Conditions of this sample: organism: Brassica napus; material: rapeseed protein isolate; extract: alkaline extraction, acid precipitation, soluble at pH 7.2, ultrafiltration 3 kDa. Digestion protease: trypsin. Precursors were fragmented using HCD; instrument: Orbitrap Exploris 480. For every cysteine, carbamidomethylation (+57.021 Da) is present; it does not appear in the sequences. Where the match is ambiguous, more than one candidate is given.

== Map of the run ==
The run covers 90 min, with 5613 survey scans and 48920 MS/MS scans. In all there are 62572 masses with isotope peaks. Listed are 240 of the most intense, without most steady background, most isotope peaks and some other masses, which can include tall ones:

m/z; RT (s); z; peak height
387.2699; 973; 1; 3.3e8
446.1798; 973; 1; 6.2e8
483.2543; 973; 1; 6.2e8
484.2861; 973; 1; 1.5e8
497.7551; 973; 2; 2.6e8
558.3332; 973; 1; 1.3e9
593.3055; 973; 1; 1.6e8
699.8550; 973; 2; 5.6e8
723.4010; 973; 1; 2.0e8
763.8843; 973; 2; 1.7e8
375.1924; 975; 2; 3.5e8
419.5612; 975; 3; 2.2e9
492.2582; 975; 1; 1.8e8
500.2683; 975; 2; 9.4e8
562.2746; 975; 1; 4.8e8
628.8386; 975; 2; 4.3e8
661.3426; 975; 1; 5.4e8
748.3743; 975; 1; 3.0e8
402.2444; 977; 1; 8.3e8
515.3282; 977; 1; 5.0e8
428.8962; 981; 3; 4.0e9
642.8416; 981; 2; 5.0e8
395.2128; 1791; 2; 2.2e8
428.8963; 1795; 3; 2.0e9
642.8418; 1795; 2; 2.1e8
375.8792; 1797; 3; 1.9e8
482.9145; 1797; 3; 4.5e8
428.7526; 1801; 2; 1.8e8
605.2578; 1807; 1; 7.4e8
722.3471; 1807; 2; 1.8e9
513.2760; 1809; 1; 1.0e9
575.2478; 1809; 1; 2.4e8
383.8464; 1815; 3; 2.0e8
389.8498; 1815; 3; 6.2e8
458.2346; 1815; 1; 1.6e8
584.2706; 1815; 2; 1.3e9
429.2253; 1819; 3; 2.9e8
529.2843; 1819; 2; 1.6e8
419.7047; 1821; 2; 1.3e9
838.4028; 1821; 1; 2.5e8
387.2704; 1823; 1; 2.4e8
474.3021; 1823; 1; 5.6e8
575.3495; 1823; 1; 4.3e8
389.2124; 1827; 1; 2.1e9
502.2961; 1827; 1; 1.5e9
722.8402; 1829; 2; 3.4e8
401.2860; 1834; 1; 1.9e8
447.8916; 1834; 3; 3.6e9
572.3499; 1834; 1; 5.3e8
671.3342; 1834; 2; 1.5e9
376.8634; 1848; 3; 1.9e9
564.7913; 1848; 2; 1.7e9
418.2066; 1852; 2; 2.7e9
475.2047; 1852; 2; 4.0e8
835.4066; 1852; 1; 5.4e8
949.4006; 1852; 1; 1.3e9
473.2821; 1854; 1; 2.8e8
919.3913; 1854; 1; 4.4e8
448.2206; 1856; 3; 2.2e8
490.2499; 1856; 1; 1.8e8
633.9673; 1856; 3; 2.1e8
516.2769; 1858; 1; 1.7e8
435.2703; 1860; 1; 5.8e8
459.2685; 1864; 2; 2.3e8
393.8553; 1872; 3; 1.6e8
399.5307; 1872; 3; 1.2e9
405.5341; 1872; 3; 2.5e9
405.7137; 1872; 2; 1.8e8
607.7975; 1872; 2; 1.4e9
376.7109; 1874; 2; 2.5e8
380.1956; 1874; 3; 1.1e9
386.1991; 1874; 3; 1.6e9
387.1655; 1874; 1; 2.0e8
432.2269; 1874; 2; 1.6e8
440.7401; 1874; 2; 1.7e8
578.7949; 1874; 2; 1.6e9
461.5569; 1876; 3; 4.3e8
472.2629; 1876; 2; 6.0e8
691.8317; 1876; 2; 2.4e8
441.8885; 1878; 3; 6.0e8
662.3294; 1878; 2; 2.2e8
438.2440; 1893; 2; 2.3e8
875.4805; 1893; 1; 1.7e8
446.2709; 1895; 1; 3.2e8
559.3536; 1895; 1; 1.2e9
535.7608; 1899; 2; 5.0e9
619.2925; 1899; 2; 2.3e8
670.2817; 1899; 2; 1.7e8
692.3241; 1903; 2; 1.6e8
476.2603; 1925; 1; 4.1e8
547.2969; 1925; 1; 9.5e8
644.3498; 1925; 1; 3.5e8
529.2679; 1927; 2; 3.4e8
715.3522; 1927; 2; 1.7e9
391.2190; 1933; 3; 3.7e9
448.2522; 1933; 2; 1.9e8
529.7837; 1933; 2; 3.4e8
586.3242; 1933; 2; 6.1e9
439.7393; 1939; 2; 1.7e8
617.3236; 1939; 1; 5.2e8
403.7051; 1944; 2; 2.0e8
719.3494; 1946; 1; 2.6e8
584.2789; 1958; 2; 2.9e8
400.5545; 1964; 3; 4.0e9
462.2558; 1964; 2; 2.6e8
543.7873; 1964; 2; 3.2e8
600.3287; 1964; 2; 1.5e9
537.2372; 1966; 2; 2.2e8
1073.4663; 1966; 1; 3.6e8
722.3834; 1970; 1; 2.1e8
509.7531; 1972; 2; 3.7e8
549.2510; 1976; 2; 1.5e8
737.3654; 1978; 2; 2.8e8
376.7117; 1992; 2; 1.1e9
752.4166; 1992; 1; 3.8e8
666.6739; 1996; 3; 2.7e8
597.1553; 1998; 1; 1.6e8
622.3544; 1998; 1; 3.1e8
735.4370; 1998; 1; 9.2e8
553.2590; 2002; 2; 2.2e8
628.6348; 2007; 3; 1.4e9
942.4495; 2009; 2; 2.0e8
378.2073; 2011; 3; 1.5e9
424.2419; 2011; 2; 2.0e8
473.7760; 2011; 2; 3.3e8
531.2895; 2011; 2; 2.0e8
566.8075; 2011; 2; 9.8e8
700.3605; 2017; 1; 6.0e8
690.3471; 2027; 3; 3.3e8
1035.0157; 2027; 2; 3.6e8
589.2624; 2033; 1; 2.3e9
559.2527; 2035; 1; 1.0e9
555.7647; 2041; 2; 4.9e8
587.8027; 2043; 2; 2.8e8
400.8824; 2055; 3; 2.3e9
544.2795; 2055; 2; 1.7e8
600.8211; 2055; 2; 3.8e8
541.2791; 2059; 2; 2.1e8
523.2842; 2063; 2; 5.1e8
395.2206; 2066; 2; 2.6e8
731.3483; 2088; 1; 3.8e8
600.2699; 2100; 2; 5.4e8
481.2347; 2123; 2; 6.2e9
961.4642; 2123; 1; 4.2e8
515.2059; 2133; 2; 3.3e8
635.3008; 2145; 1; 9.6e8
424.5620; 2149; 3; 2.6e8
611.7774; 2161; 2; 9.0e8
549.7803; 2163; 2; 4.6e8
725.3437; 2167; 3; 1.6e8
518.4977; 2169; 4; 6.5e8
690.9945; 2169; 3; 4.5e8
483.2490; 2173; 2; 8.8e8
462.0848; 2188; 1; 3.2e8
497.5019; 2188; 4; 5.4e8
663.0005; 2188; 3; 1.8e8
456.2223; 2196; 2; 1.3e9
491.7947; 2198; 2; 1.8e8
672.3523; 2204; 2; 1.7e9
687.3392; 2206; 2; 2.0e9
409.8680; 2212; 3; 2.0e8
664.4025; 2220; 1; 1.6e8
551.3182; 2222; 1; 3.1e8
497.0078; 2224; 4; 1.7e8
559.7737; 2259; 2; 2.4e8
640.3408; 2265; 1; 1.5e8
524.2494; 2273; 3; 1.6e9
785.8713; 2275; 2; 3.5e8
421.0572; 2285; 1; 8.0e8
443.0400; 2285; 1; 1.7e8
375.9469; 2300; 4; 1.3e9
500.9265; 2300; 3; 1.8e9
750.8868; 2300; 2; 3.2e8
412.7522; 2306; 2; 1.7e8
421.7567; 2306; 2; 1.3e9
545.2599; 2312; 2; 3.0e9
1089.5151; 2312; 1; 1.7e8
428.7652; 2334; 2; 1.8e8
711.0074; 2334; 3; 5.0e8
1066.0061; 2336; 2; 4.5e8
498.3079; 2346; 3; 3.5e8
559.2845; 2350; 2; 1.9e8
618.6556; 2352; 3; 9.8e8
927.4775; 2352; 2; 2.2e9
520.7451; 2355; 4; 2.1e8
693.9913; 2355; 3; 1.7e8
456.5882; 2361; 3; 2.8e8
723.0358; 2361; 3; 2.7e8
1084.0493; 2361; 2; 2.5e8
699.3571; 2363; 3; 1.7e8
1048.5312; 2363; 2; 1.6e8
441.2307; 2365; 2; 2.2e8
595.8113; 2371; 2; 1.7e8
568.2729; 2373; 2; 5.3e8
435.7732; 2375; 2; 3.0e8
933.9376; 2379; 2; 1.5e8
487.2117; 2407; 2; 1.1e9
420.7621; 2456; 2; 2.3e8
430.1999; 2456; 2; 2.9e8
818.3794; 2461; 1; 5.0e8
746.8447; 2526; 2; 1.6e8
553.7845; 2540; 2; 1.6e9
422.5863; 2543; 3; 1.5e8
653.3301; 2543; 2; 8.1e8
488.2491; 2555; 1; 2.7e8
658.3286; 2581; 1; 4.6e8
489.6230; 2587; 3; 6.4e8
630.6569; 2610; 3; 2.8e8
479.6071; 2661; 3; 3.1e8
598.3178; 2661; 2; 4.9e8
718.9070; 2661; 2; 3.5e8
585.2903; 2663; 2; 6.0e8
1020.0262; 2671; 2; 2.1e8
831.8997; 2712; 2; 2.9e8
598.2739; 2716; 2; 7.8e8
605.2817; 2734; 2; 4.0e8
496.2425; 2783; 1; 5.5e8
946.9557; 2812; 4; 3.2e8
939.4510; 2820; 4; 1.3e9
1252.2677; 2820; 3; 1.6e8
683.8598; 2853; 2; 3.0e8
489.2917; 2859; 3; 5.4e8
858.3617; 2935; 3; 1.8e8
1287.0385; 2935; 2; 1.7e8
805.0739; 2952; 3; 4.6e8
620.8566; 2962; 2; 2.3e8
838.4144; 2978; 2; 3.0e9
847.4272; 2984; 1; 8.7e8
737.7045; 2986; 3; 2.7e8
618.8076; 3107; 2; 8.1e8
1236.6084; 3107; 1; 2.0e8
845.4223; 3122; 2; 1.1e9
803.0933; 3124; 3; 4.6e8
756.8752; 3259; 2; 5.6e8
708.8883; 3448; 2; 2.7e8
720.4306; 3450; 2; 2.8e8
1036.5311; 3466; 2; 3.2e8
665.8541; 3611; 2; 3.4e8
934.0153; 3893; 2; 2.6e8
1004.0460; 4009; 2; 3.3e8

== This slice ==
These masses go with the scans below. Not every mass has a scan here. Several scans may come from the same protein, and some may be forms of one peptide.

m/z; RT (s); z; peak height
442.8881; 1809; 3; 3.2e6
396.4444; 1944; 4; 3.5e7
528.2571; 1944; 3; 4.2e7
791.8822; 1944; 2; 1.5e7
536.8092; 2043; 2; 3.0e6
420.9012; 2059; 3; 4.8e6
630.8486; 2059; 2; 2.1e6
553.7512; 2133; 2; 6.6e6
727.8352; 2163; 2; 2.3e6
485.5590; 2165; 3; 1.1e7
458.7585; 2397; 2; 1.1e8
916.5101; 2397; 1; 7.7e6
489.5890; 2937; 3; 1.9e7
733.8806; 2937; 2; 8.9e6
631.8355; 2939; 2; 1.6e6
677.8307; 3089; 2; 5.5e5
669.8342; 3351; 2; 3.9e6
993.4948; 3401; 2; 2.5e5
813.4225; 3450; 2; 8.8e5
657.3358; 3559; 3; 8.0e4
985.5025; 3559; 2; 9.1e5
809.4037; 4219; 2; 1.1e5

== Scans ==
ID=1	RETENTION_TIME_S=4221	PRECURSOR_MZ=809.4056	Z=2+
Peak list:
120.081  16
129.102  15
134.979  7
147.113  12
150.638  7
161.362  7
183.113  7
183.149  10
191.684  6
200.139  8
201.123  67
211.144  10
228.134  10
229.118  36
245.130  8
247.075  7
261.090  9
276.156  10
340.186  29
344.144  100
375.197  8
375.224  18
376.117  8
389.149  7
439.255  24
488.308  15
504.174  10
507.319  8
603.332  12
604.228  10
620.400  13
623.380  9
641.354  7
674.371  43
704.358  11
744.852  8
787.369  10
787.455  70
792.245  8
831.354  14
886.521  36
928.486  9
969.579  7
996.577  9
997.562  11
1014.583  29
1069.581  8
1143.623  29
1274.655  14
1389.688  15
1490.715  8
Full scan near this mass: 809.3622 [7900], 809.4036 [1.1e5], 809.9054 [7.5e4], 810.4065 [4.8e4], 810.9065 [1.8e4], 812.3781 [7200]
Annotated peaks: y1 (147.113); y2 (276.156); y3 (375.224); y4 (488.308); y5 (603.332); y6 (674.371); y7 (787.455); y8 (886.521); y9 (1014.583); y10 (1143.623); y11 (1274.655); y12 (1389.688); b2 (229.118); b3 (344.144); b5 (604.228); b7 (831.354); y1-18 (129.102); y9-18 (996.577); y9-17 (997.562); a2 (201.123); int. QV-28 (200.139); int. QV (228.134); int. DM (247.075); int. ME (261.090); int. DME (376.117); int. MEQ (389.149); int. DMEQ (504.174)
Candidate: DLDMEQVIADIVEK - near certain
Source protein: hypothetical protein (BnaA04g14400D, A0A078I7U2)

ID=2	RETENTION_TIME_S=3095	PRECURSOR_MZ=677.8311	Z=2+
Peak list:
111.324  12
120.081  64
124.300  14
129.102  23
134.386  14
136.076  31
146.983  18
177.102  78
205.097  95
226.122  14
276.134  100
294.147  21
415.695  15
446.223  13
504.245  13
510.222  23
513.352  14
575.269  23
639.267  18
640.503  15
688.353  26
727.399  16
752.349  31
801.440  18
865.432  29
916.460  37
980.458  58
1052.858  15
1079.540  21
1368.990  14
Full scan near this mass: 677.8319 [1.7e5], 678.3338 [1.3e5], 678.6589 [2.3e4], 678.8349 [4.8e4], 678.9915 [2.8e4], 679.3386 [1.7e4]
Annotated peaks: y2 (294.147); y4 (510.222); y5 (639.267); y6 (752.349); y7 (865.432); y8 (980.458); b2 (205.097); b3 (276.134); y1-18 (129.102); y4-64 (446.223); y5-64 (575.269); y6-64 (688.353); y7-64 (801.440); y8-64 (916.460); a2 (177.102); immonium F (120.081)
Candidate: GFAVDIIETDM[+15.9949]K - near certain
Source protein: BnaAnng05720D protein (BnaAnng05720D, A0A078HPD4)

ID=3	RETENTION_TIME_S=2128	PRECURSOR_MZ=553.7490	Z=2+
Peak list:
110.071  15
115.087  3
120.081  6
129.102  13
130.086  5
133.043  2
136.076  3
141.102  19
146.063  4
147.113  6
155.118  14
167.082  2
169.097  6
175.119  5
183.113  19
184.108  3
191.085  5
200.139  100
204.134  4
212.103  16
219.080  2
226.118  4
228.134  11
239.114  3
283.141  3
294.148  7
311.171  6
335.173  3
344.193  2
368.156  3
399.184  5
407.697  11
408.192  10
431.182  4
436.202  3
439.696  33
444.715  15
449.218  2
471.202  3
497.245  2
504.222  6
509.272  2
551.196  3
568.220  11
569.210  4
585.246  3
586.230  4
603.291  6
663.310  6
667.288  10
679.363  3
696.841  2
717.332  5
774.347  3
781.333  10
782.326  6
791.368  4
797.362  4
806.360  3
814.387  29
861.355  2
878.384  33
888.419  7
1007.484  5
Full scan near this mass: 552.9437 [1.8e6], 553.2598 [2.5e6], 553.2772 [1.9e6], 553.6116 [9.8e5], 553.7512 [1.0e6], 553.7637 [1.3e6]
Annotated peaks: y1 (147.113); y2 (204.134); y3 (335.173); y4 (449.218); y6 (663.310); y7 (791.368); y8 (888.419); y8^2 (444.715); b2 (219.080); y1-18 (129.102); y1-17 (130.086); y7-17 (774.347); y8-17^2 (436.202); a2 (191.085)
Candidate: MSPQDVNMGK - very likely
Source protein: BnaAnng05720D protein (BnaAnng05720D, A0A078HPD4)

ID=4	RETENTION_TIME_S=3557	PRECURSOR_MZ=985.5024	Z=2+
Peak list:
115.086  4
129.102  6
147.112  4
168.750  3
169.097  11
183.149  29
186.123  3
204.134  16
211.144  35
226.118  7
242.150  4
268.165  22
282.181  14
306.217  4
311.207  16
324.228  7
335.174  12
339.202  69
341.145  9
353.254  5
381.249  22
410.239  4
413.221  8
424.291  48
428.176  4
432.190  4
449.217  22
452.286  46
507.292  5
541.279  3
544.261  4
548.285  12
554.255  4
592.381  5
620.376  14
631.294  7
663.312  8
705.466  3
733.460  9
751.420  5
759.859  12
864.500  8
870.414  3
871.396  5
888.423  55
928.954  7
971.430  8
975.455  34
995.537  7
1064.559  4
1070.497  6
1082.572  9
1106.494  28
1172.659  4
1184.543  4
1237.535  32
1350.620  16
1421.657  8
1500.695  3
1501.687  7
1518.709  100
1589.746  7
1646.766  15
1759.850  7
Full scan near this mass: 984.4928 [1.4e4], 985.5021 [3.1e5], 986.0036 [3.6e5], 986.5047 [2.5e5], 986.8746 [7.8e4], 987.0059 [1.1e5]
Compared with scan 3, this peptide measures about 863.51 Da heavier. The peaks in common include that scan's y1, y2, y3, y4, y6 and y8. Shifted by that mass: scan 3's b2 to 1082.572 (b11 here).
Annotated peaks: y1 (147.112); y2 (204.134); y3 (335.174); y4 (449.217); y5 (548.285); y6 (663.312); y8 (888.423); y9 (975.455); y10 (1106.494); y11 (1237.535); y12 (1350.620); y13 (1421.657); y14 (1518.709); y14^2 (759.859); y15 (1589.746); y16 (1646.766); y17 (1759.850); y18^2 (928.954); b2 (211.144); b3 (324.228); b4 (381.249); b5 (452.286); b7 (620.376); b8 (733.460); b9 (864.500); b10 (995.537); b11 (1082.572); y1-18 (129.102); y2-18 (186.123); y4-17 (432.190); y8-18 (870.414); y8-17 (871.396); y14-18 (1500.695); y14-17 (1501.687); b3-18 (306.217); b11-18 (1064.559); a2 (183.149); a4 (353.254); a5 (424.291); a7 (592.381); a8 (705.466); int. AP (169.097); int. PQ (226.118); int. LGA (242.150); int. PLG (268.165); int. PAL (282.181); int. PLGA (339.202); int. PQD (341.145); int. PALM (413.221); int. SPQD (428.176); int. PLGAPA (507.292); int. PALMM (544.261); int. PQDVN (554.255); int. PALMMS (631.294)
Candidate: LPLGAPALMMSPQDVNMGK - near certain
Source protein: BnaAnng05720D protein (BnaAnng05720D, A0A078HPD4)

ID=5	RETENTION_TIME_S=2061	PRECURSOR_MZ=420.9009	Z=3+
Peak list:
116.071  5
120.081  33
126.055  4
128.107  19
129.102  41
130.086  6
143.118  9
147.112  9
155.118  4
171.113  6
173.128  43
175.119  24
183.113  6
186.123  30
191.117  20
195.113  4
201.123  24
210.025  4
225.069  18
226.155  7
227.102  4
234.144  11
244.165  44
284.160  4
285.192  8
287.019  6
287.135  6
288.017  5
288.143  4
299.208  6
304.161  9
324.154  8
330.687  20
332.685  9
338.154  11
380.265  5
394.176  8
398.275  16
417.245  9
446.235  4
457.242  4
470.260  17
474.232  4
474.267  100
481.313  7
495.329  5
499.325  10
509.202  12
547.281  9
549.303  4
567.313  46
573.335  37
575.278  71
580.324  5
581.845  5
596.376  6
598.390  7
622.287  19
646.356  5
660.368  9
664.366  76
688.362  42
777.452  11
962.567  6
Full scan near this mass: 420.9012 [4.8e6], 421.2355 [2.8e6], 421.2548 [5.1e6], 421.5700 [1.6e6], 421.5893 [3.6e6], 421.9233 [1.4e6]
Annotated peaks: y1 (175.119); y2 (304.161); y3 (417.245); y4 (474.267); y5 (573.335); y10^2 (580.324); b4 (446.235); b5 (575.278); b5^2 (288.143); b6 (688.362); y2-17 (287.135); y4-17 (457.242); a5 (547.281); a6 (660.368); int. SRTE (474.232)
Candidate: TSRTEIVGLER - near certain
Source protein: BnaAnng05720D protein (BnaAnng05720D, A0A078HPD4)
Further peaks fit a co-eluting peptide: VTVGKLPPPEPK (3+), giving y1 (147.112); b2 (201.123); y2 (244.165); y4 (470.260); y5 (567.313); b6 (598.390); y6 (664.366); y7 (777.452); y9 (962.567)

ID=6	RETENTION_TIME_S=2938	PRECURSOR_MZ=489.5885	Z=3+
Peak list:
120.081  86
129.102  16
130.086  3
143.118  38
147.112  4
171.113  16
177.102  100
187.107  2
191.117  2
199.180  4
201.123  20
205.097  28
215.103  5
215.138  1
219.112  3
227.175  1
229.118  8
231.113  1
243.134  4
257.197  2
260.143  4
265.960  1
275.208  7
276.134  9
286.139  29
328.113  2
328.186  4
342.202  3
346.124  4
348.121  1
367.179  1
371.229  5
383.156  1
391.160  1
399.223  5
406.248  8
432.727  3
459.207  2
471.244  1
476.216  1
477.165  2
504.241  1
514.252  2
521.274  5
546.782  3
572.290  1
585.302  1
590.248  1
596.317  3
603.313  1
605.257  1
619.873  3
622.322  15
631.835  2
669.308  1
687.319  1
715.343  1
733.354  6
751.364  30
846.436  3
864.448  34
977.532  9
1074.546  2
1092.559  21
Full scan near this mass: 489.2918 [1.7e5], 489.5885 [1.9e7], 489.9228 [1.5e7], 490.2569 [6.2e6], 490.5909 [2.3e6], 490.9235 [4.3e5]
Compared with scan 2, this peptide measures about 112.10 Da heavier. Shared peaks include scan 2's b2 and b3. Moved by the same mass: that scan's y2 to 406.248 (y3 here), y4 to 622.322 (y5 here), y5 to 751.364 (y6 here), y6 to 864.448 (y7 here), y7 to 977.532 (y8 here).
Annotated peaks: y1 (147.112); y2 (275.208); y3 (406.248); y4 (521.274); y5 (622.322); y6 (751.364); y7 (864.448); y7^2 (432.727); y8 (977.532); y9 (1092.559); y9^2 (546.782); y10^2 (596.317); y11^2 (631.835); b2 (205.097); b3 (276.134); b6 (603.313); y1-18 (129.102); y1-17 (130.086); y2-18 (257.197); y6-18 (733.354); y6-18^2 (367.179); y7-18 (846.436); y9-18 (1074.546); b6-18 (585.302); a2 (177.102); int. AV-28 (143.118); int. AV (171.113); int. VD-28 (187.107); int. FA-28 (191.117); int. II-28 (199.180); int. DI-28 (201.123); int. VD (215.103); int. IE-28 (215.138); int. FA (219.112); int. II (227.175); int. DI (229.118); int. IE (243.134); int. MK (260.143); int. AVD (286.139); int. ETD-18 (328.113); int. VDI (328.186); int. DII (342.202); int. ETD (346.124); int. TDM (348.121); int. AVDI (399.223); int. IETD (459.207); int. DIIE (471.244); int. TDMK (476.216); int. ETDM (477.165); immonium F (120.081)
Candidate: GFAVDIIETDMKK - near certain
Source protein: BnaAnng05720D protein (BnaAnng05720D, A0A078HPD4)

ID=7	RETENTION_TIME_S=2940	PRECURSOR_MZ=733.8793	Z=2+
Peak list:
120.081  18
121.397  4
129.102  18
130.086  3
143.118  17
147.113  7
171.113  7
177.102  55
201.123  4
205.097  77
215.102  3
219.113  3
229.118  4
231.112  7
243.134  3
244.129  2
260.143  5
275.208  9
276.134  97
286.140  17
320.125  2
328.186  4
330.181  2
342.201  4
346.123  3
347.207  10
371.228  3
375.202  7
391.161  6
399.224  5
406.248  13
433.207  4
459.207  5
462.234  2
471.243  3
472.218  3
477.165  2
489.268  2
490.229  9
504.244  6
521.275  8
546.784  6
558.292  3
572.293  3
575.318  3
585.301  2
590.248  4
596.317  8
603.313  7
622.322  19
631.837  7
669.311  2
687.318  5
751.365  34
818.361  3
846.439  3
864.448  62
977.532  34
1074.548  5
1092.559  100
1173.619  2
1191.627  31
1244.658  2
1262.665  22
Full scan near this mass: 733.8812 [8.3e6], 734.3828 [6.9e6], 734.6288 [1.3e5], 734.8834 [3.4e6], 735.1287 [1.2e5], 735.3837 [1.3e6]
The same neutral mass as scan 6, at another charge and at about the same time. The peaks in common include that scan's y5, y6, y7, y8, y9, y9^2, y10^2 and y11^2.
Annotated peaks: y1 (147.113); y2 (275.208); y3 (406.248); y4 (521.275); y5 (622.322); y6 (751.365); y7 (864.448); y8 (977.532); y8^2 (489.268); y9 (1092.559); y9^2 (546.784); y10 (1191.627); y10^2 (596.317); y11 (1262.665); y11^2 (631.837); b2 (205.097); b3 (276.134); b4 (375.202); b5 (490.229); b6 (603.313); y1-18 (129.102); y1-17 (130.086); y4-17 (504.244); y7-18 (846.439); y9-18 (1074.548); y10-18 (1173.619); y11-18 (1244.658); b5-18 (472.218); b6-18 (585.301); a2 (177.102); a4 (347.207); a5 (462.234); a6 (575.318); int. AV-28 (143.118); int. AV (171.113); int. DI-28 (201.123); int. VD (215.102); int. FA (219.113); int. DI (229.118); int. IE (243.134); int. MK (260.143); int. AVD (286.140); int. VDI (328.186); int. DII (342.201); int. ETD (346.123); int. AVDI (399.224); int. FAVD (433.207); int. IETD (459.207); int. DIIE (471.243); int. ETDM (477.165); immonium F (120.081)
Candidate: GFAVDIIETDMKK - near certain
Source protein: BnaAnng05720D protein (BnaAnng05720D, A0A078HPD4)

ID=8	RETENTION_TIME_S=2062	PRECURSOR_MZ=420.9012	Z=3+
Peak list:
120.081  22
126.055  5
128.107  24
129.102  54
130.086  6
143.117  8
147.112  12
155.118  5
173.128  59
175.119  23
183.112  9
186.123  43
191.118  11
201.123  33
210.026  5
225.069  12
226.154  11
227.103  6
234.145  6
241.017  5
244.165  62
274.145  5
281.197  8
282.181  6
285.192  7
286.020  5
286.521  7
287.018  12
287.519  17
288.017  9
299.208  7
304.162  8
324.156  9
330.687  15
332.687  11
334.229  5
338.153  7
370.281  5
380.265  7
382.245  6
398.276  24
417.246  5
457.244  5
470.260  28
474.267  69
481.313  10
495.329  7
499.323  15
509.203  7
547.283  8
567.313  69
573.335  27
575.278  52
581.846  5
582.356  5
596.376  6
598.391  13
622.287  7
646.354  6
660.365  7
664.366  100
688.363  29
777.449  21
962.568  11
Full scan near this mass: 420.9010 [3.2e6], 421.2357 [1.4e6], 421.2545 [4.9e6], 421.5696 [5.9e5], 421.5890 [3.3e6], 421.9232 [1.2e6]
Same precursor as scan 5 and at about the same time. Recurring here: that scan's b5, b6, y1, y2, y3, y4 and y5.
Annotated peaks: y1 (175.119); y2 (304.162); y3 (417.246); y4 (474.267); y5 (573.335); b5 (575.278); b6 (688.363); y4-17 (457.244); a5 (547.283); a6 (660.365)
Candidate: TSRTEIVGLER - near certain
Source protein: BnaAnng05720D protein (BnaAnng05720D, A0A078HPD4)
Further peaks fit a co-eluting peptide: VTVGKLPPPEPK (3+), giving y1 (147.112); b2 (201.123); y2 (244.165); y4 (470.260); y5 (567.313); b6 (598.391); y6 (664.366); y7 (777.449); y9 (962.568)

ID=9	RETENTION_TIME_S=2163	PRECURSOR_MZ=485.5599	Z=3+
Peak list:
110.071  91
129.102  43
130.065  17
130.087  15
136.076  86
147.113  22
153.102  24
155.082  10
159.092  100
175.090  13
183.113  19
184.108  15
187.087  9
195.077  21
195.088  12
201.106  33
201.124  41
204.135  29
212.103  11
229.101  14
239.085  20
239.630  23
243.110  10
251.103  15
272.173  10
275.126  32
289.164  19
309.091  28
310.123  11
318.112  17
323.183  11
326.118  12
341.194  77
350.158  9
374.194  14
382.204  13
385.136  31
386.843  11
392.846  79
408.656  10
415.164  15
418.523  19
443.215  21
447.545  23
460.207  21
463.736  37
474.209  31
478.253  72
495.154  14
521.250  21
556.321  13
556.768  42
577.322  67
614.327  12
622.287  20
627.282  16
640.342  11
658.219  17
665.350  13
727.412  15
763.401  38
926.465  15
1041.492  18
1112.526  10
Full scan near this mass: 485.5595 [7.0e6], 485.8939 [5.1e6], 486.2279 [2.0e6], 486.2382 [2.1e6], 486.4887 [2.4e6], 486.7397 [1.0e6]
Annotated peaks: y1 (147.113); y2 (204.135); y3 (341.194); y4 (478.253); y4^2 (239.630); y5 (577.322); y5^2 (289.164); y6 (763.401); y6^2 (382.204); y7 (926.465); y7^2 (463.736); y8 (1041.492); y8^2 (521.250); y9 (1112.526); y9^2 (556.768); y10^2 (622.287); y11^3 (447.545); b2 (212.103); y1-18 (129.102); y1-17 (130.087); y3-18 (323.183); b2-17 (195.077); b3-17 (326.118); a2 (184.108); int. HG (195.088); int. PM-28 (201.106); int. PM (229.101); int. HH (275.126); int. MAD (318.112); int. VHH (374.194); int. PMAD (415.164); immonium H (110.071); immonium Y (136.076); immonium W (159.092)
Candidate: NPMADYWVHHGK - near certain
Source protein: BnaAnng05720D protein (BnaAnng05720D, A0A078HPD4)

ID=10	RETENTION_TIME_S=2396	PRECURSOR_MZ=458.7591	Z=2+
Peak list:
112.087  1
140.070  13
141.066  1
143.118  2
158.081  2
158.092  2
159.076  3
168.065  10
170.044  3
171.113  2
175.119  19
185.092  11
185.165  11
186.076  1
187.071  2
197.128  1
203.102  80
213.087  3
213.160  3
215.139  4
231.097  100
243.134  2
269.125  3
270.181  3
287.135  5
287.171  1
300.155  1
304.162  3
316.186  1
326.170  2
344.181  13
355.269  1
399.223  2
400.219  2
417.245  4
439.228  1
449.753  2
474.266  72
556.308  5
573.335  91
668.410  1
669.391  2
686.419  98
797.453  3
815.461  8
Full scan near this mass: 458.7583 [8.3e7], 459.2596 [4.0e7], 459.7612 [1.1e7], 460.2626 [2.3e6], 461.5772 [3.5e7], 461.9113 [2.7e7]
Against scan 5, this peptide measures about 344.18 Da lighter. Shared peaks include that scan's y1, y2, y3, y4 and y5. Shifted by that mass: that scan's b5 to 231.097 (b2 here), b6 to 344.181 (b3 here).
Annotated peaks: y1 (175.119); y2 (304.162); y3 (417.245); y4 (474.266); y5 (573.335); y5^2 (287.171); y6 (686.419); y7 (815.461); b2 (231.097); b3 (344.181); y1-17 (158.092); y2-17 (287.135); y3-17 (400.219); y5-17 (556.308); y6-18 (668.410); y6-17 (669.391); y7-18 (797.453); b2-18 (213.087); b3-18 (326.170); a2 (203.102); a3 (316.186); p-18^2 (449.753); int. GL-28 (143.118); int. GL (171.113); int. IV-28 (185.165); int. IV (213.160); int. EI-28 (215.139); int. EI (243.134); int. IVG (270.181); int. GLE (300.155); int. EIVG (399.223); immonium R-17 (112.087)
Candidate: TEIVGLER - near certain
Source protein: BnaAnng05720D protein (BnaAnng05720D, A0A078HPD4)

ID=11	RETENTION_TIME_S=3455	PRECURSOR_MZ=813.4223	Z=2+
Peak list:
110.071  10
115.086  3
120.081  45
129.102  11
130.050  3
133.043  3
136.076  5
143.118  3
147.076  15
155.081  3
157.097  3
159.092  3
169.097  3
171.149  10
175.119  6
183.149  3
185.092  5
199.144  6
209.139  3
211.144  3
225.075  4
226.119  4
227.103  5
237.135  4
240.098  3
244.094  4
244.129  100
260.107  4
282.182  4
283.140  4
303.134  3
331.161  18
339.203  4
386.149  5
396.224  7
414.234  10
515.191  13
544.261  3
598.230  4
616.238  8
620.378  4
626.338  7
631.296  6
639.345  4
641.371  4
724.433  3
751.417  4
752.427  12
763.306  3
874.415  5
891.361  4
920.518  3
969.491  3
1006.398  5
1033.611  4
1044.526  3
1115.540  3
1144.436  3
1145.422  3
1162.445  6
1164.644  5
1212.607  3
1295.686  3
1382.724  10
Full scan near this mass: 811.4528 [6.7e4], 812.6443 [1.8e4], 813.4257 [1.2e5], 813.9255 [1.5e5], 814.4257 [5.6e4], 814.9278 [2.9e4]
Annotated peaks: y1 (147.076); y2 (244.129); y3 (331.161); y8 (874.415); y12 (1212.607); b4 (414.234); b8 (752.427); b10 (920.518); b11 (1033.611); b12 (1164.644); b13 (1295.686); b14 (1382.724); y1-17 (130.050); y2-18 (226.119); y2-17 (227.103); b3-18 (283.140); b4-18 (396.224); b13-18^2 (639.345); a8 (724.433); int. SP-28 (157.097); int. AP (169.097); int. LP-28 (183.149); int. SP (185.092); int. LP (211.144); int. PAL (282.182); int. PLGA (339.203); int. PALMM (544.261); int. PALMMS (631.296)
Candidate: GDKLPLGAPALMMSPQ - near certain
Source protein: BnaAnng05720D protein (BnaAnng05720D, A0A078HPD4)

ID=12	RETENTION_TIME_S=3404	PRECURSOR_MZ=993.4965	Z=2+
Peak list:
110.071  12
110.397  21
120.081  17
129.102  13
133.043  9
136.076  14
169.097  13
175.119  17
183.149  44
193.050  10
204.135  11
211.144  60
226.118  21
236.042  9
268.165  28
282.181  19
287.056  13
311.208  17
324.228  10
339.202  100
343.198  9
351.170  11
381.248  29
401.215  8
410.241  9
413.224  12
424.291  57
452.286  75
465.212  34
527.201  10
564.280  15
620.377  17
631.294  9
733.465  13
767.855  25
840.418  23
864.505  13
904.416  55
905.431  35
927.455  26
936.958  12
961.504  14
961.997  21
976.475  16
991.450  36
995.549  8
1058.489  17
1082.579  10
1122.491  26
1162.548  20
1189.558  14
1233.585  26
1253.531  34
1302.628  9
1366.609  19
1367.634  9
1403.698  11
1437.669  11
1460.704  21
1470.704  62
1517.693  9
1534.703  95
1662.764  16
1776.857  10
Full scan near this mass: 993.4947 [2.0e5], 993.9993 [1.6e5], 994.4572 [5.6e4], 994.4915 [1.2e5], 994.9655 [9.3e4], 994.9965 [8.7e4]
Compared with scan 4, this peptide measures about 15.99 Da heavier. Shared peaks include scan 4's b4, b5, b7, b8, b9, b10, b11 and y2. Shifted by that mass: that scan's y3 to 351.170, y4 to 465.212, y5 to 564.280, y8 to 904.416, y9 to 991.450.
Annotated peaks: y2 (204.135); y3 (351.170); y4 (465.212); y5 (564.280); y8 (904.416); y9 (991.450); y10 (1122.491); y11 (1253.531); y12 (1366.609); y14 (1534.703); y14^2 (767.855); y16 (1662.764); y18^2 (936.958); b2 (211.144); b3 (324.228); b4 (381.248); b5 (452.286); b7 (620.377); b8 (733.465); b9 (864.505); b10 (995.549); b11 (1082.579); y1-18 (129.102); y4-64 (401.215); y8-64 (840.418); y9-64 (927.455); y10-64 (1058.489); y14-64 (1470.704); y14-17 (1517.693); a2 (183.149); a5 (424.291); int. AP (169.097); int. PQ (226.118); int. PLG (268.165); int. PAL (282.181); int. PLGA (339.202); int. PALM (413.224); int. PALMMS (631.294)
Candidate: LPLGAPALMMSPQDVNM[+15.9949]GK - near certain
Source protein: BnaAnng05720D protein (BnaAnng05720D, A0A078HPD4)

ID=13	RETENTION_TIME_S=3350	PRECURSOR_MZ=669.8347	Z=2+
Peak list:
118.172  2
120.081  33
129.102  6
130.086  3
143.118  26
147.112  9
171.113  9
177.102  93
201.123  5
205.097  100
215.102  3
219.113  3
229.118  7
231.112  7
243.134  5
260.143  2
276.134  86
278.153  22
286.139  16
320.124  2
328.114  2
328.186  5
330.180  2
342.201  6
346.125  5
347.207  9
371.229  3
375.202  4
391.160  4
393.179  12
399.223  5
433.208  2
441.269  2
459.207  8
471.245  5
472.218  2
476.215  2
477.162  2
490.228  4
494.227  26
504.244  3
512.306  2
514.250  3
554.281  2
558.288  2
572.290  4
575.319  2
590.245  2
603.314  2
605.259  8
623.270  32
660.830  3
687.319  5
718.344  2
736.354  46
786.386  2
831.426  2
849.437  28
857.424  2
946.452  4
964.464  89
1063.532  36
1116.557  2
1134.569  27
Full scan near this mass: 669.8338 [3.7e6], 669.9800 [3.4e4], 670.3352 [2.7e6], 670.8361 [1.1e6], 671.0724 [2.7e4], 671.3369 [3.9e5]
Compared with scan 2, the neutral mass is about 15.99 Da lighter. Shared peaks include scan 2's b2 and b3. Moved by the same mass: that scan's y2 to 278.153, y4 to 494.227, y5 to 623.270, y6 to 736.354, y7 to 849.437.
Annotated peaks: y1 (147.112); y2 (278.153); y3 (393.179); y4 (494.227); y5 (623.270); y6 (736.354); y7 (849.437); y8 (964.464); y9 (1063.532); y10 (1134.569); b2 (205.097); b3 (276.134); b4 (375.202); b5 (490.228); b6 (603.314); y1-18 (129.102); y1-17 (130.086); y2-18 (260.143); y4-18 (476.215); y5-18 (605.259); y6-18 (718.344); y7-18 (831.426); y8-18 (946.452); y10-18 (1116.557); b5-18 (472.218); a2 (177.102); a4 (347.207); a6 (575.319); p-18^2 (660.830); int. AV-28 (143.118); int. AV (171.113); int. DI-28 (201.123); int. VD (215.102); int. FA (219.113); int. DI (229.118); int. IE (243.134); int. AVD (286.139); int. ETD-18 (328.114); int. VDI (328.186); int. DII (342.201); int. ETD (346.125); int. AVDI (399.223); int. FAVD (433.208); int. VDII (441.269); int. IETD (459.207); int. DIIE (471.245); int. ETDM (477.162); immonium F (120.081)
Candidate: GFAVDIIETDMK - near certain
Source protein: BnaAnng05720D protein (BnaAnng05720D, A0A078HPD4)

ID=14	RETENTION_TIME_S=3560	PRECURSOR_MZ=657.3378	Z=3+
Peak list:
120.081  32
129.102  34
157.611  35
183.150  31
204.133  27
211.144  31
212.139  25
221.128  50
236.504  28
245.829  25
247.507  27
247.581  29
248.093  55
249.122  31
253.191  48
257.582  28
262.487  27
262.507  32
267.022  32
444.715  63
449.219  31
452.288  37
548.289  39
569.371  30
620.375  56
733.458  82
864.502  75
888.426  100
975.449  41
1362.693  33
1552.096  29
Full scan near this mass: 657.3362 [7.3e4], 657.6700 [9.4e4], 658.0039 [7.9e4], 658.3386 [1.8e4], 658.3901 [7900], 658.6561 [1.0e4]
Same neutral mass as scan 4, at another charge and at about the same time. The peaks in common include scan 4's b7, b8, b9, y2, y4, y5, y8 and y9.
Annotated peaks: y2 (204.133); y4 (449.219); y5 (548.289); y8 (888.426); y8^2 (444.715); y9 (975.449); b2 (211.144); b5 (452.288); b7 (620.375); b8 (733.458); b9 (864.502); y1-18 (129.102); a2 (183.150)
Candidate: LPLGAPALMMSPQDVNMGK - near certain
Source protein: BnaAnng05720D protein (BnaAnng05720D, A0A078HPD4)

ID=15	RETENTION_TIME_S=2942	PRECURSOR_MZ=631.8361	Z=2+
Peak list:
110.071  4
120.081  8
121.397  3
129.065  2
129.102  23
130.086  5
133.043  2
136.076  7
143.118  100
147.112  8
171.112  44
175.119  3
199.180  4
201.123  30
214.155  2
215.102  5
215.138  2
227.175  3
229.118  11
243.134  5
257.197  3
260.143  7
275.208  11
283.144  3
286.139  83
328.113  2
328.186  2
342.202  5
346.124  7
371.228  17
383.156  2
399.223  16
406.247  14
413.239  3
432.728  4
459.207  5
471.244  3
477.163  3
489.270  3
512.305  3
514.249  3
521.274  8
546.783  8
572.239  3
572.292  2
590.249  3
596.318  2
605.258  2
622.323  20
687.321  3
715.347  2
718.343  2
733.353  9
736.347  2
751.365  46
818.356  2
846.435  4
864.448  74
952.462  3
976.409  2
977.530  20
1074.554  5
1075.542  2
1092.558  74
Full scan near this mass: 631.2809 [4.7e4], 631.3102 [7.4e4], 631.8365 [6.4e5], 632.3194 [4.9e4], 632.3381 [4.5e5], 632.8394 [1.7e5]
Against scan 6, this peptide measures about 204.09 Da lighter. Shared peaks include scan 6's y5, y6, y7, y7^2, y8, y9, y9^2 and y10^2. Moved by the same mass: scan 6's b6 to 399.223 (b4 here).
Annotated peaks: y1 (147.112); y2 (275.208); y3 (406.247); y4 (521.274); y5 (622.323); y6 (751.365); y7 (864.448); y7^2 (432.728); y8 (977.530); y8^2 (489.270); y9 (1092.558); y9^2 (546.783); y10^2 (596.318); b2 (171.112); b3 (286.139); b4 (399.223); b5 (512.305); y1-18 (129.102); y1-17 (130.086); y2-18 (257.197); y6-18 (733.353); y7-18 (846.435); y9-18 (1074.554); y9-17 (1075.542); a2 (143.118); a4 (371.228); int. II-28 (199.180); int. DI-28 (201.123); int. VD (215.102); int. IE-28 (215.138); int. II (227.175); int. DI (229.118); int. IE (243.134); int. MK (260.143); int. ETD-18 (328.113); int. VDI (328.186); int. DII (342.202); int. ETD (346.124); int. IETD (459.207); int. DIIE (471.244); int. ETDM (477.163)
Candidate: AVDIIETDMKK - near certain
Source protein: BnaAnng05720D protein (BnaAnng05720D, A0A078HPD4)

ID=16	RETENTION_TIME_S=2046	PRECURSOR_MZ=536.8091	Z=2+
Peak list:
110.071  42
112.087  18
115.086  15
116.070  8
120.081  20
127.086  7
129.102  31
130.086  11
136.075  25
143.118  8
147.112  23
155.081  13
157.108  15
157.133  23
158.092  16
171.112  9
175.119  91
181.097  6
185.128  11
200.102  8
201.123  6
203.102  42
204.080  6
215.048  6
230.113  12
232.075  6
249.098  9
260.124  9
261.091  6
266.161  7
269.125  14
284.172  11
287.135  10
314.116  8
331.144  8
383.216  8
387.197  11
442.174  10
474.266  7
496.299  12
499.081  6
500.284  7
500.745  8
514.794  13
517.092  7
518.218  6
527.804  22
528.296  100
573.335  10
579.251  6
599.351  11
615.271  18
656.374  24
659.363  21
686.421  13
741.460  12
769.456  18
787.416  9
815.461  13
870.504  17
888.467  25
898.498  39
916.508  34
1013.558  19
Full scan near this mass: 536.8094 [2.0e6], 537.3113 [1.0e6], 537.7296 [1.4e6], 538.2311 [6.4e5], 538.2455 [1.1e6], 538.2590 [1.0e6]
Compared with scan 10, this peptide measures about 156.10 Da heavier. The peaks in common include scan 10's y1, y4, y5, y6 and y7. Shifted by that mass: scan 10's b2 to 387.197 (b3 here), b3 to 500.284 (b4 here).
Annotated peaks: y1 (175.119); y4 (474.266); y5 (573.335); y6 (686.421); y7 (815.461); y8 (916.508); b3 (387.197); b4 (500.284); b5 (599.351); b6 (656.374); b7 (769.456); b8 (898.498); y1-18 (157.108); y1-17 (158.092); y2-17 (287.135); a7 (741.460); a8 (870.504); p-18^2 (527.804); p-17^2 (528.296); int. GL-28 (143.118); int. GL (171.112); immonium R-17 (112.087)
Candidate: RTEIVGLER - near certain
Source protein: BnaAnng05720D protein (BnaAnng05720D, A0A078HPD4)

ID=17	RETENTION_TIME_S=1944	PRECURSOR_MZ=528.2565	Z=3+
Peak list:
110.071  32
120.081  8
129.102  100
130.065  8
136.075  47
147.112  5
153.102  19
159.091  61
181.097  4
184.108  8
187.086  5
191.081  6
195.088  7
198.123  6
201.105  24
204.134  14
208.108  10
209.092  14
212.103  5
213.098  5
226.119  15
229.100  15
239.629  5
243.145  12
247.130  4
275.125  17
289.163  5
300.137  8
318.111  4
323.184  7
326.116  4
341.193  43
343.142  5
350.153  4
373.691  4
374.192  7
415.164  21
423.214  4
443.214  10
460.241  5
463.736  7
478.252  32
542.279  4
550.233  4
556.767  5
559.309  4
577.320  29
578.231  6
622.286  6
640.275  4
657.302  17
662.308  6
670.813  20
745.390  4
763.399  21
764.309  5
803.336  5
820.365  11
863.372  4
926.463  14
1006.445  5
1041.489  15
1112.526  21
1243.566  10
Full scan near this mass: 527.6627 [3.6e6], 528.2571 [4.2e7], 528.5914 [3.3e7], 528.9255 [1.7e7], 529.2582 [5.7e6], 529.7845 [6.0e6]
Against scan 9, this peptide measures about 128.09 Da heavier. Recurring here: scan 9's y5^2, y6, y7, y7^2, y8, y9, y9^2 and y10^2.
Annotated peaks: y1 (147.112); y2 (204.134); y3 (341.193); y4 (478.252); y4^2 (239.629); y5 (577.320); y5^2 (289.163); y6 (763.399); y7 (926.463); y7^2 (463.736); y8 (1041.489); y9 (1112.526); y9^2 (556.767); y10 (1243.566); y10^2 (622.286); y11^2 (670.813); b2 (243.145); b5 (542.279); b6 (657.302); b7 (820.365); b8 (1006.445); y1-18 (129.102); y3-18 (323.184); y4-18 (460.241); y6-17^2 (373.691); b2-17 (226.119); b6-17 (640.275); b7-17 (803.336); int. NP-28 (184.108); int. HG (195.088); int. PM-28 (201.105); int. NP (212.103); int. PM (229.100); int. HH-28 (247.130); int. HH (275.125); int. PMA (300.137); int. MAD (318.111); int. NPM (343.142); int. YW (350.153); int. VHH (374.192); int. PMAD (415.164); int. WVH (423.214); int. PMADY (578.231); int. PMADYW (764.309); immonium H (110.071); immonium Y (136.075); immonium W (159.091)
Candidate: KNPMADYWVHHGK - near certain
Source protein: BnaAnng05720D protein (BnaAnng05720D, A0A078HPD4)

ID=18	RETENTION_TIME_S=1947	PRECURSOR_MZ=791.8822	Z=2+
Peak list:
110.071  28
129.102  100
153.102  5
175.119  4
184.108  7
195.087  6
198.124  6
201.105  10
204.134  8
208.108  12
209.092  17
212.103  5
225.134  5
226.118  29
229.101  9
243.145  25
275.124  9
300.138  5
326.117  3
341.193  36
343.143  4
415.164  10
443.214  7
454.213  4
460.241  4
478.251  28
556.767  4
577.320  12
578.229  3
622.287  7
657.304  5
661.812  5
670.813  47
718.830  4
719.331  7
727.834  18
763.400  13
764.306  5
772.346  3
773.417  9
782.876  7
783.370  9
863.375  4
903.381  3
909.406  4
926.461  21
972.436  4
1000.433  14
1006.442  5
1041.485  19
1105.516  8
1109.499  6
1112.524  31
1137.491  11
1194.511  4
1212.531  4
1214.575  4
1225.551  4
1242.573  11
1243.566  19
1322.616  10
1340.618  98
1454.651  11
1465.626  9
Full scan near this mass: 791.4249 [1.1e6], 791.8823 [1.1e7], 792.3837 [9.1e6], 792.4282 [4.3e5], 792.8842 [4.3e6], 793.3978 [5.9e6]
Same neutral mass as scan 17, at another charge and at about the same time. Recurring here: scan 17's y6, y7, y8, y9, y9^2, y10, y10^2 and y11^2.
Annotated peaks: y2 (204.134); y3 (341.193); y4 (478.251); y5 (577.320); y6 (763.400); y7 (926.461); y8 (1041.485); y9 (1112.524); y9^2 (556.767); y10 (1243.566); y10^2 (622.287); y11 (1340.618); y11^2 (670.813); y12 (1454.651); y12^2 (727.834); b2 (243.145); b6 (657.304); b8 (1006.442); b9 (1105.516); b10 (1242.573); b12^2 (718.830); y1-18 (129.102); y4-18 (460.241); y11-18 (1322.616); y11-18^2 (661.812); b2-18 (225.134); b2-17 (226.118); b4-17 (454.213); b10-17 (1225.551); a10 (1214.575); p-18^2 (782.876); p-17^2 (783.370); int. NP-28 (184.108); int. HG (195.087); int. PM-28 (201.105); int. NP (212.103); int. PM (229.101); int. HH (275.124); int. PMA (300.138); int. NPM (343.143); int. PMAD (415.164); int. PMADY (578.229); int. PMADYW (764.306); immonium H (110.071); b12^2 13C (719.331)
Candidate: KNPMADYWVHHGK - near certain
Source protein: BnaAnng05720D protein (BnaAnng05720D, A0A078HPD4)

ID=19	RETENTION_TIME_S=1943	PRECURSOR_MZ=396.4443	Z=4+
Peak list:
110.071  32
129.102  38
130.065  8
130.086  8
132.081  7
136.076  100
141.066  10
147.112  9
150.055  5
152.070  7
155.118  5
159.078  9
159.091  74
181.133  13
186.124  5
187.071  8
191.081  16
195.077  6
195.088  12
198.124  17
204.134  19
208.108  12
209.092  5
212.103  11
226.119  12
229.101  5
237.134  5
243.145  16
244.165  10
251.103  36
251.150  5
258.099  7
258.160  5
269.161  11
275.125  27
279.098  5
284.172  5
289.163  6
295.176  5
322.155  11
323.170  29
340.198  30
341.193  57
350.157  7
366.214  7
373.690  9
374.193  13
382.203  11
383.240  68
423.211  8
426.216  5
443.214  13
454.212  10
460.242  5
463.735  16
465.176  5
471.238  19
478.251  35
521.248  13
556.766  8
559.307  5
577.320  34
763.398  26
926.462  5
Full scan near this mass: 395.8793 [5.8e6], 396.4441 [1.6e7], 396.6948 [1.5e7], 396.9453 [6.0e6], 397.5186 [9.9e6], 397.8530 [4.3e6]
The same neutral mass as scan 17, at another charge and at about the same time. Recurring here: scan 17's y3, y4, y5, y5^2, y6, y7, y7^2 and y9^2.
Annotated peaks: y1 (147.112); y2 (204.134); y3 (341.193); y4 (478.251); y5 (577.320); y5^2 (289.163); y6 (763.398); y6^2 (382.203); y7 (926.462); y7^2 (463.735); y8^2 (521.248); y9^2 (556.766); b2 (243.145); b3 (340.198); b4 (471.238); y1-18 (129.102); y1-17 (130.086); y2-18 (186.124); y4-18 (460.242); y6-17^2 (373.690); b2-17 (226.119); b3-17 (323.170); b4-17 (454.212); int. AD-28 (159.078); int. AD (187.071); int. HG (195.088); int. NP (212.103); int. PM (229.101); int. VH (237.134); int. DY-28 (251.103); int. HH (275.125); int. DY (279.098); int. VHH (374.193); int. WVH (423.211); int. DYW (465.176); immonium H (110.071); immonium Y (136.076); immonium W (159.091)
Candidate: KNPMADYWVHHGK - near certain
Source protein: BnaAnng05720D protein (BnaAnng05720D, A0A078HPD4)

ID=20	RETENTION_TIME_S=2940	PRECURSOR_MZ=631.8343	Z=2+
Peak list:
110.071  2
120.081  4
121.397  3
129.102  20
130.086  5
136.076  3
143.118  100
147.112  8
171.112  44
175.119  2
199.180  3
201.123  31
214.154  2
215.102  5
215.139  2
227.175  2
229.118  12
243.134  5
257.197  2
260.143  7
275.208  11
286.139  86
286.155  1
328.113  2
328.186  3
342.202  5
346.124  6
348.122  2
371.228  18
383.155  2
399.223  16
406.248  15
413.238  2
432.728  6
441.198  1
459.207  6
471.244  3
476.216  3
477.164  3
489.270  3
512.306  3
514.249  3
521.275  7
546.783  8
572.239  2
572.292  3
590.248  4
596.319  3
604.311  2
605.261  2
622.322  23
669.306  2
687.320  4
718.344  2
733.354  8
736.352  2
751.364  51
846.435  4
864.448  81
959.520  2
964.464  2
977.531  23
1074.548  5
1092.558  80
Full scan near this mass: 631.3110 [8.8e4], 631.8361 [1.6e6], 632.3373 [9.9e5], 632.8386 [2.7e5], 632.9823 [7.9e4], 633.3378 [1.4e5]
Same precursor as scan 15 and at about the same time. Recurring here: scan 15's y6, y7, y7^2, y8, y8^2, y9, y9^2 and y10^2.
Annotated peaks: y1 (147.112); y2 (275.208); y3 (406.248); y4 (521.275); y5 (622.322); y6 (751.364); y7 (864.448); y7^2 (432.728); y8 (977.531); y8^2 (489.270); y9 (1092.558); y9^2 (546.783); y10^2 (596.319); b2 (171.112); b3 (286.139); b4 (399.223); b5 (512.306); y1-18 (129.102); y1-17 (130.086); y2-18 (257.197); y5-18 (604.311); y6-18 (733.354); y7-18 (846.435); y8-18 (959.520); y9-18 (1074.548); a2 (143.118); a4 (371.228); int. II-28 (199.180); int. DI-28 (201.123); int. VD (215.102); int. IE-28 (215.139); int. II (227.175); int. DI (229.118); int. IE (243.134); int. MK (260.143); int. ETD-18 (328.113); int. VDI (328.186); int. DII (342.202); int. ETD (346.124); int. TDM (348.122); int. IETD (459.207); int. DIIE (471.244); int. TDMK (476.216); int. ETDM (477.164)
Candidate: AVDIIETDMKK - near certain
Source protein: BnaAnng05720D protein (BnaAnng05720D, A0A078HPD4)

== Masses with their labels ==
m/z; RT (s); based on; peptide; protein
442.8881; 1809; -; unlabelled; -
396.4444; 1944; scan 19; KNPMADYWVHHGK; BnaAnng05720D protein (A0A078HPD4)
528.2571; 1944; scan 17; KNPMADYWVHHGK; BnaAnng05720D protein (A0A078HPD4)
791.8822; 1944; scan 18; KNPMADYWVHHGK; BnaAnng05720D protein (A0A078HPD4)
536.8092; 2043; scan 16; RTEIVGLER; BnaAnng05720D protein (A0A078HPD4)
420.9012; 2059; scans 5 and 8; TSRTEIVGLER; BnaAnng05720D protein (A0A078HPD4)
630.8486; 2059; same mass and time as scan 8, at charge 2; TSRTEIVGLER; BnaAnng05720D protein (A0A078HPD4)
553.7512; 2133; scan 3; MSPQDVNMGK; BnaAnng05720D protein (A0A078HPD4)
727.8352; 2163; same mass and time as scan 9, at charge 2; NPMADYWVHHGK; BnaAnng05720D protein (A0A078HPD4)
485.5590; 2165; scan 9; NPMADYWVHHGK; BnaAnng05720D protein (A0A078HPD4)
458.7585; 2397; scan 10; TEIVGLER; BnaAnng05720D protein (A0A078HPD4)
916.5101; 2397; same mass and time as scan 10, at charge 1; TEIVGLER; BnaAnng05720D protein (A0A078HPD4)
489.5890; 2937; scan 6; GFAVDIIETDMKK; BnaAnng05720D protein (A0A078HPD4)
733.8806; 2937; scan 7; GFAVDIIETDMKK; BnaAnng05720D protein (A0A078HPD4)
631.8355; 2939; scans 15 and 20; AVDIIETDMKK; BnaAnng05720D protein (A0A078HPD4)
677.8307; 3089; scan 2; GFAVDIIETDM[+15.9949]K; BnaAnng05720D protein (A0A078HPD4)
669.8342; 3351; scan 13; GFAVDIIETDMK; BnaAnng05720D protein (A0A078HPD4)
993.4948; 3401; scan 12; LPLGAPALMMSPQDVNM[+15.9949]GK; BnaAnng05720D protein (A0A078HPD4)
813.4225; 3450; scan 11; GDKLPLGAPALMMSPQ; BnaAnng05720D protein (A0A078HPD4)
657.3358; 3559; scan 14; LPLGAPALMMSPQDVNMGK; BnaAnng05720D protein (A0A078HPD4)
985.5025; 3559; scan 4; LPLGAPALMMSPQDVNMGK; BnaAnng05720D protein (A0A078HPD4)
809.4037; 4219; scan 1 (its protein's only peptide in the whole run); DLDMEQVIADIVEK; hypothetical protein (A0A078I7U2) (rests on one peptide)

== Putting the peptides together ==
- Scans 2, 3, 4, 5, 6, 7, 8, 9, 10, 11, 12, 13, 14, 15, 16, 17, 18, 19 and 20: 11 peptides of BnaAnng05720D protein (BnaAnng05720D, A0A078HPD4). These scans cover residues 162-183 and 205-241 of its 246 residues.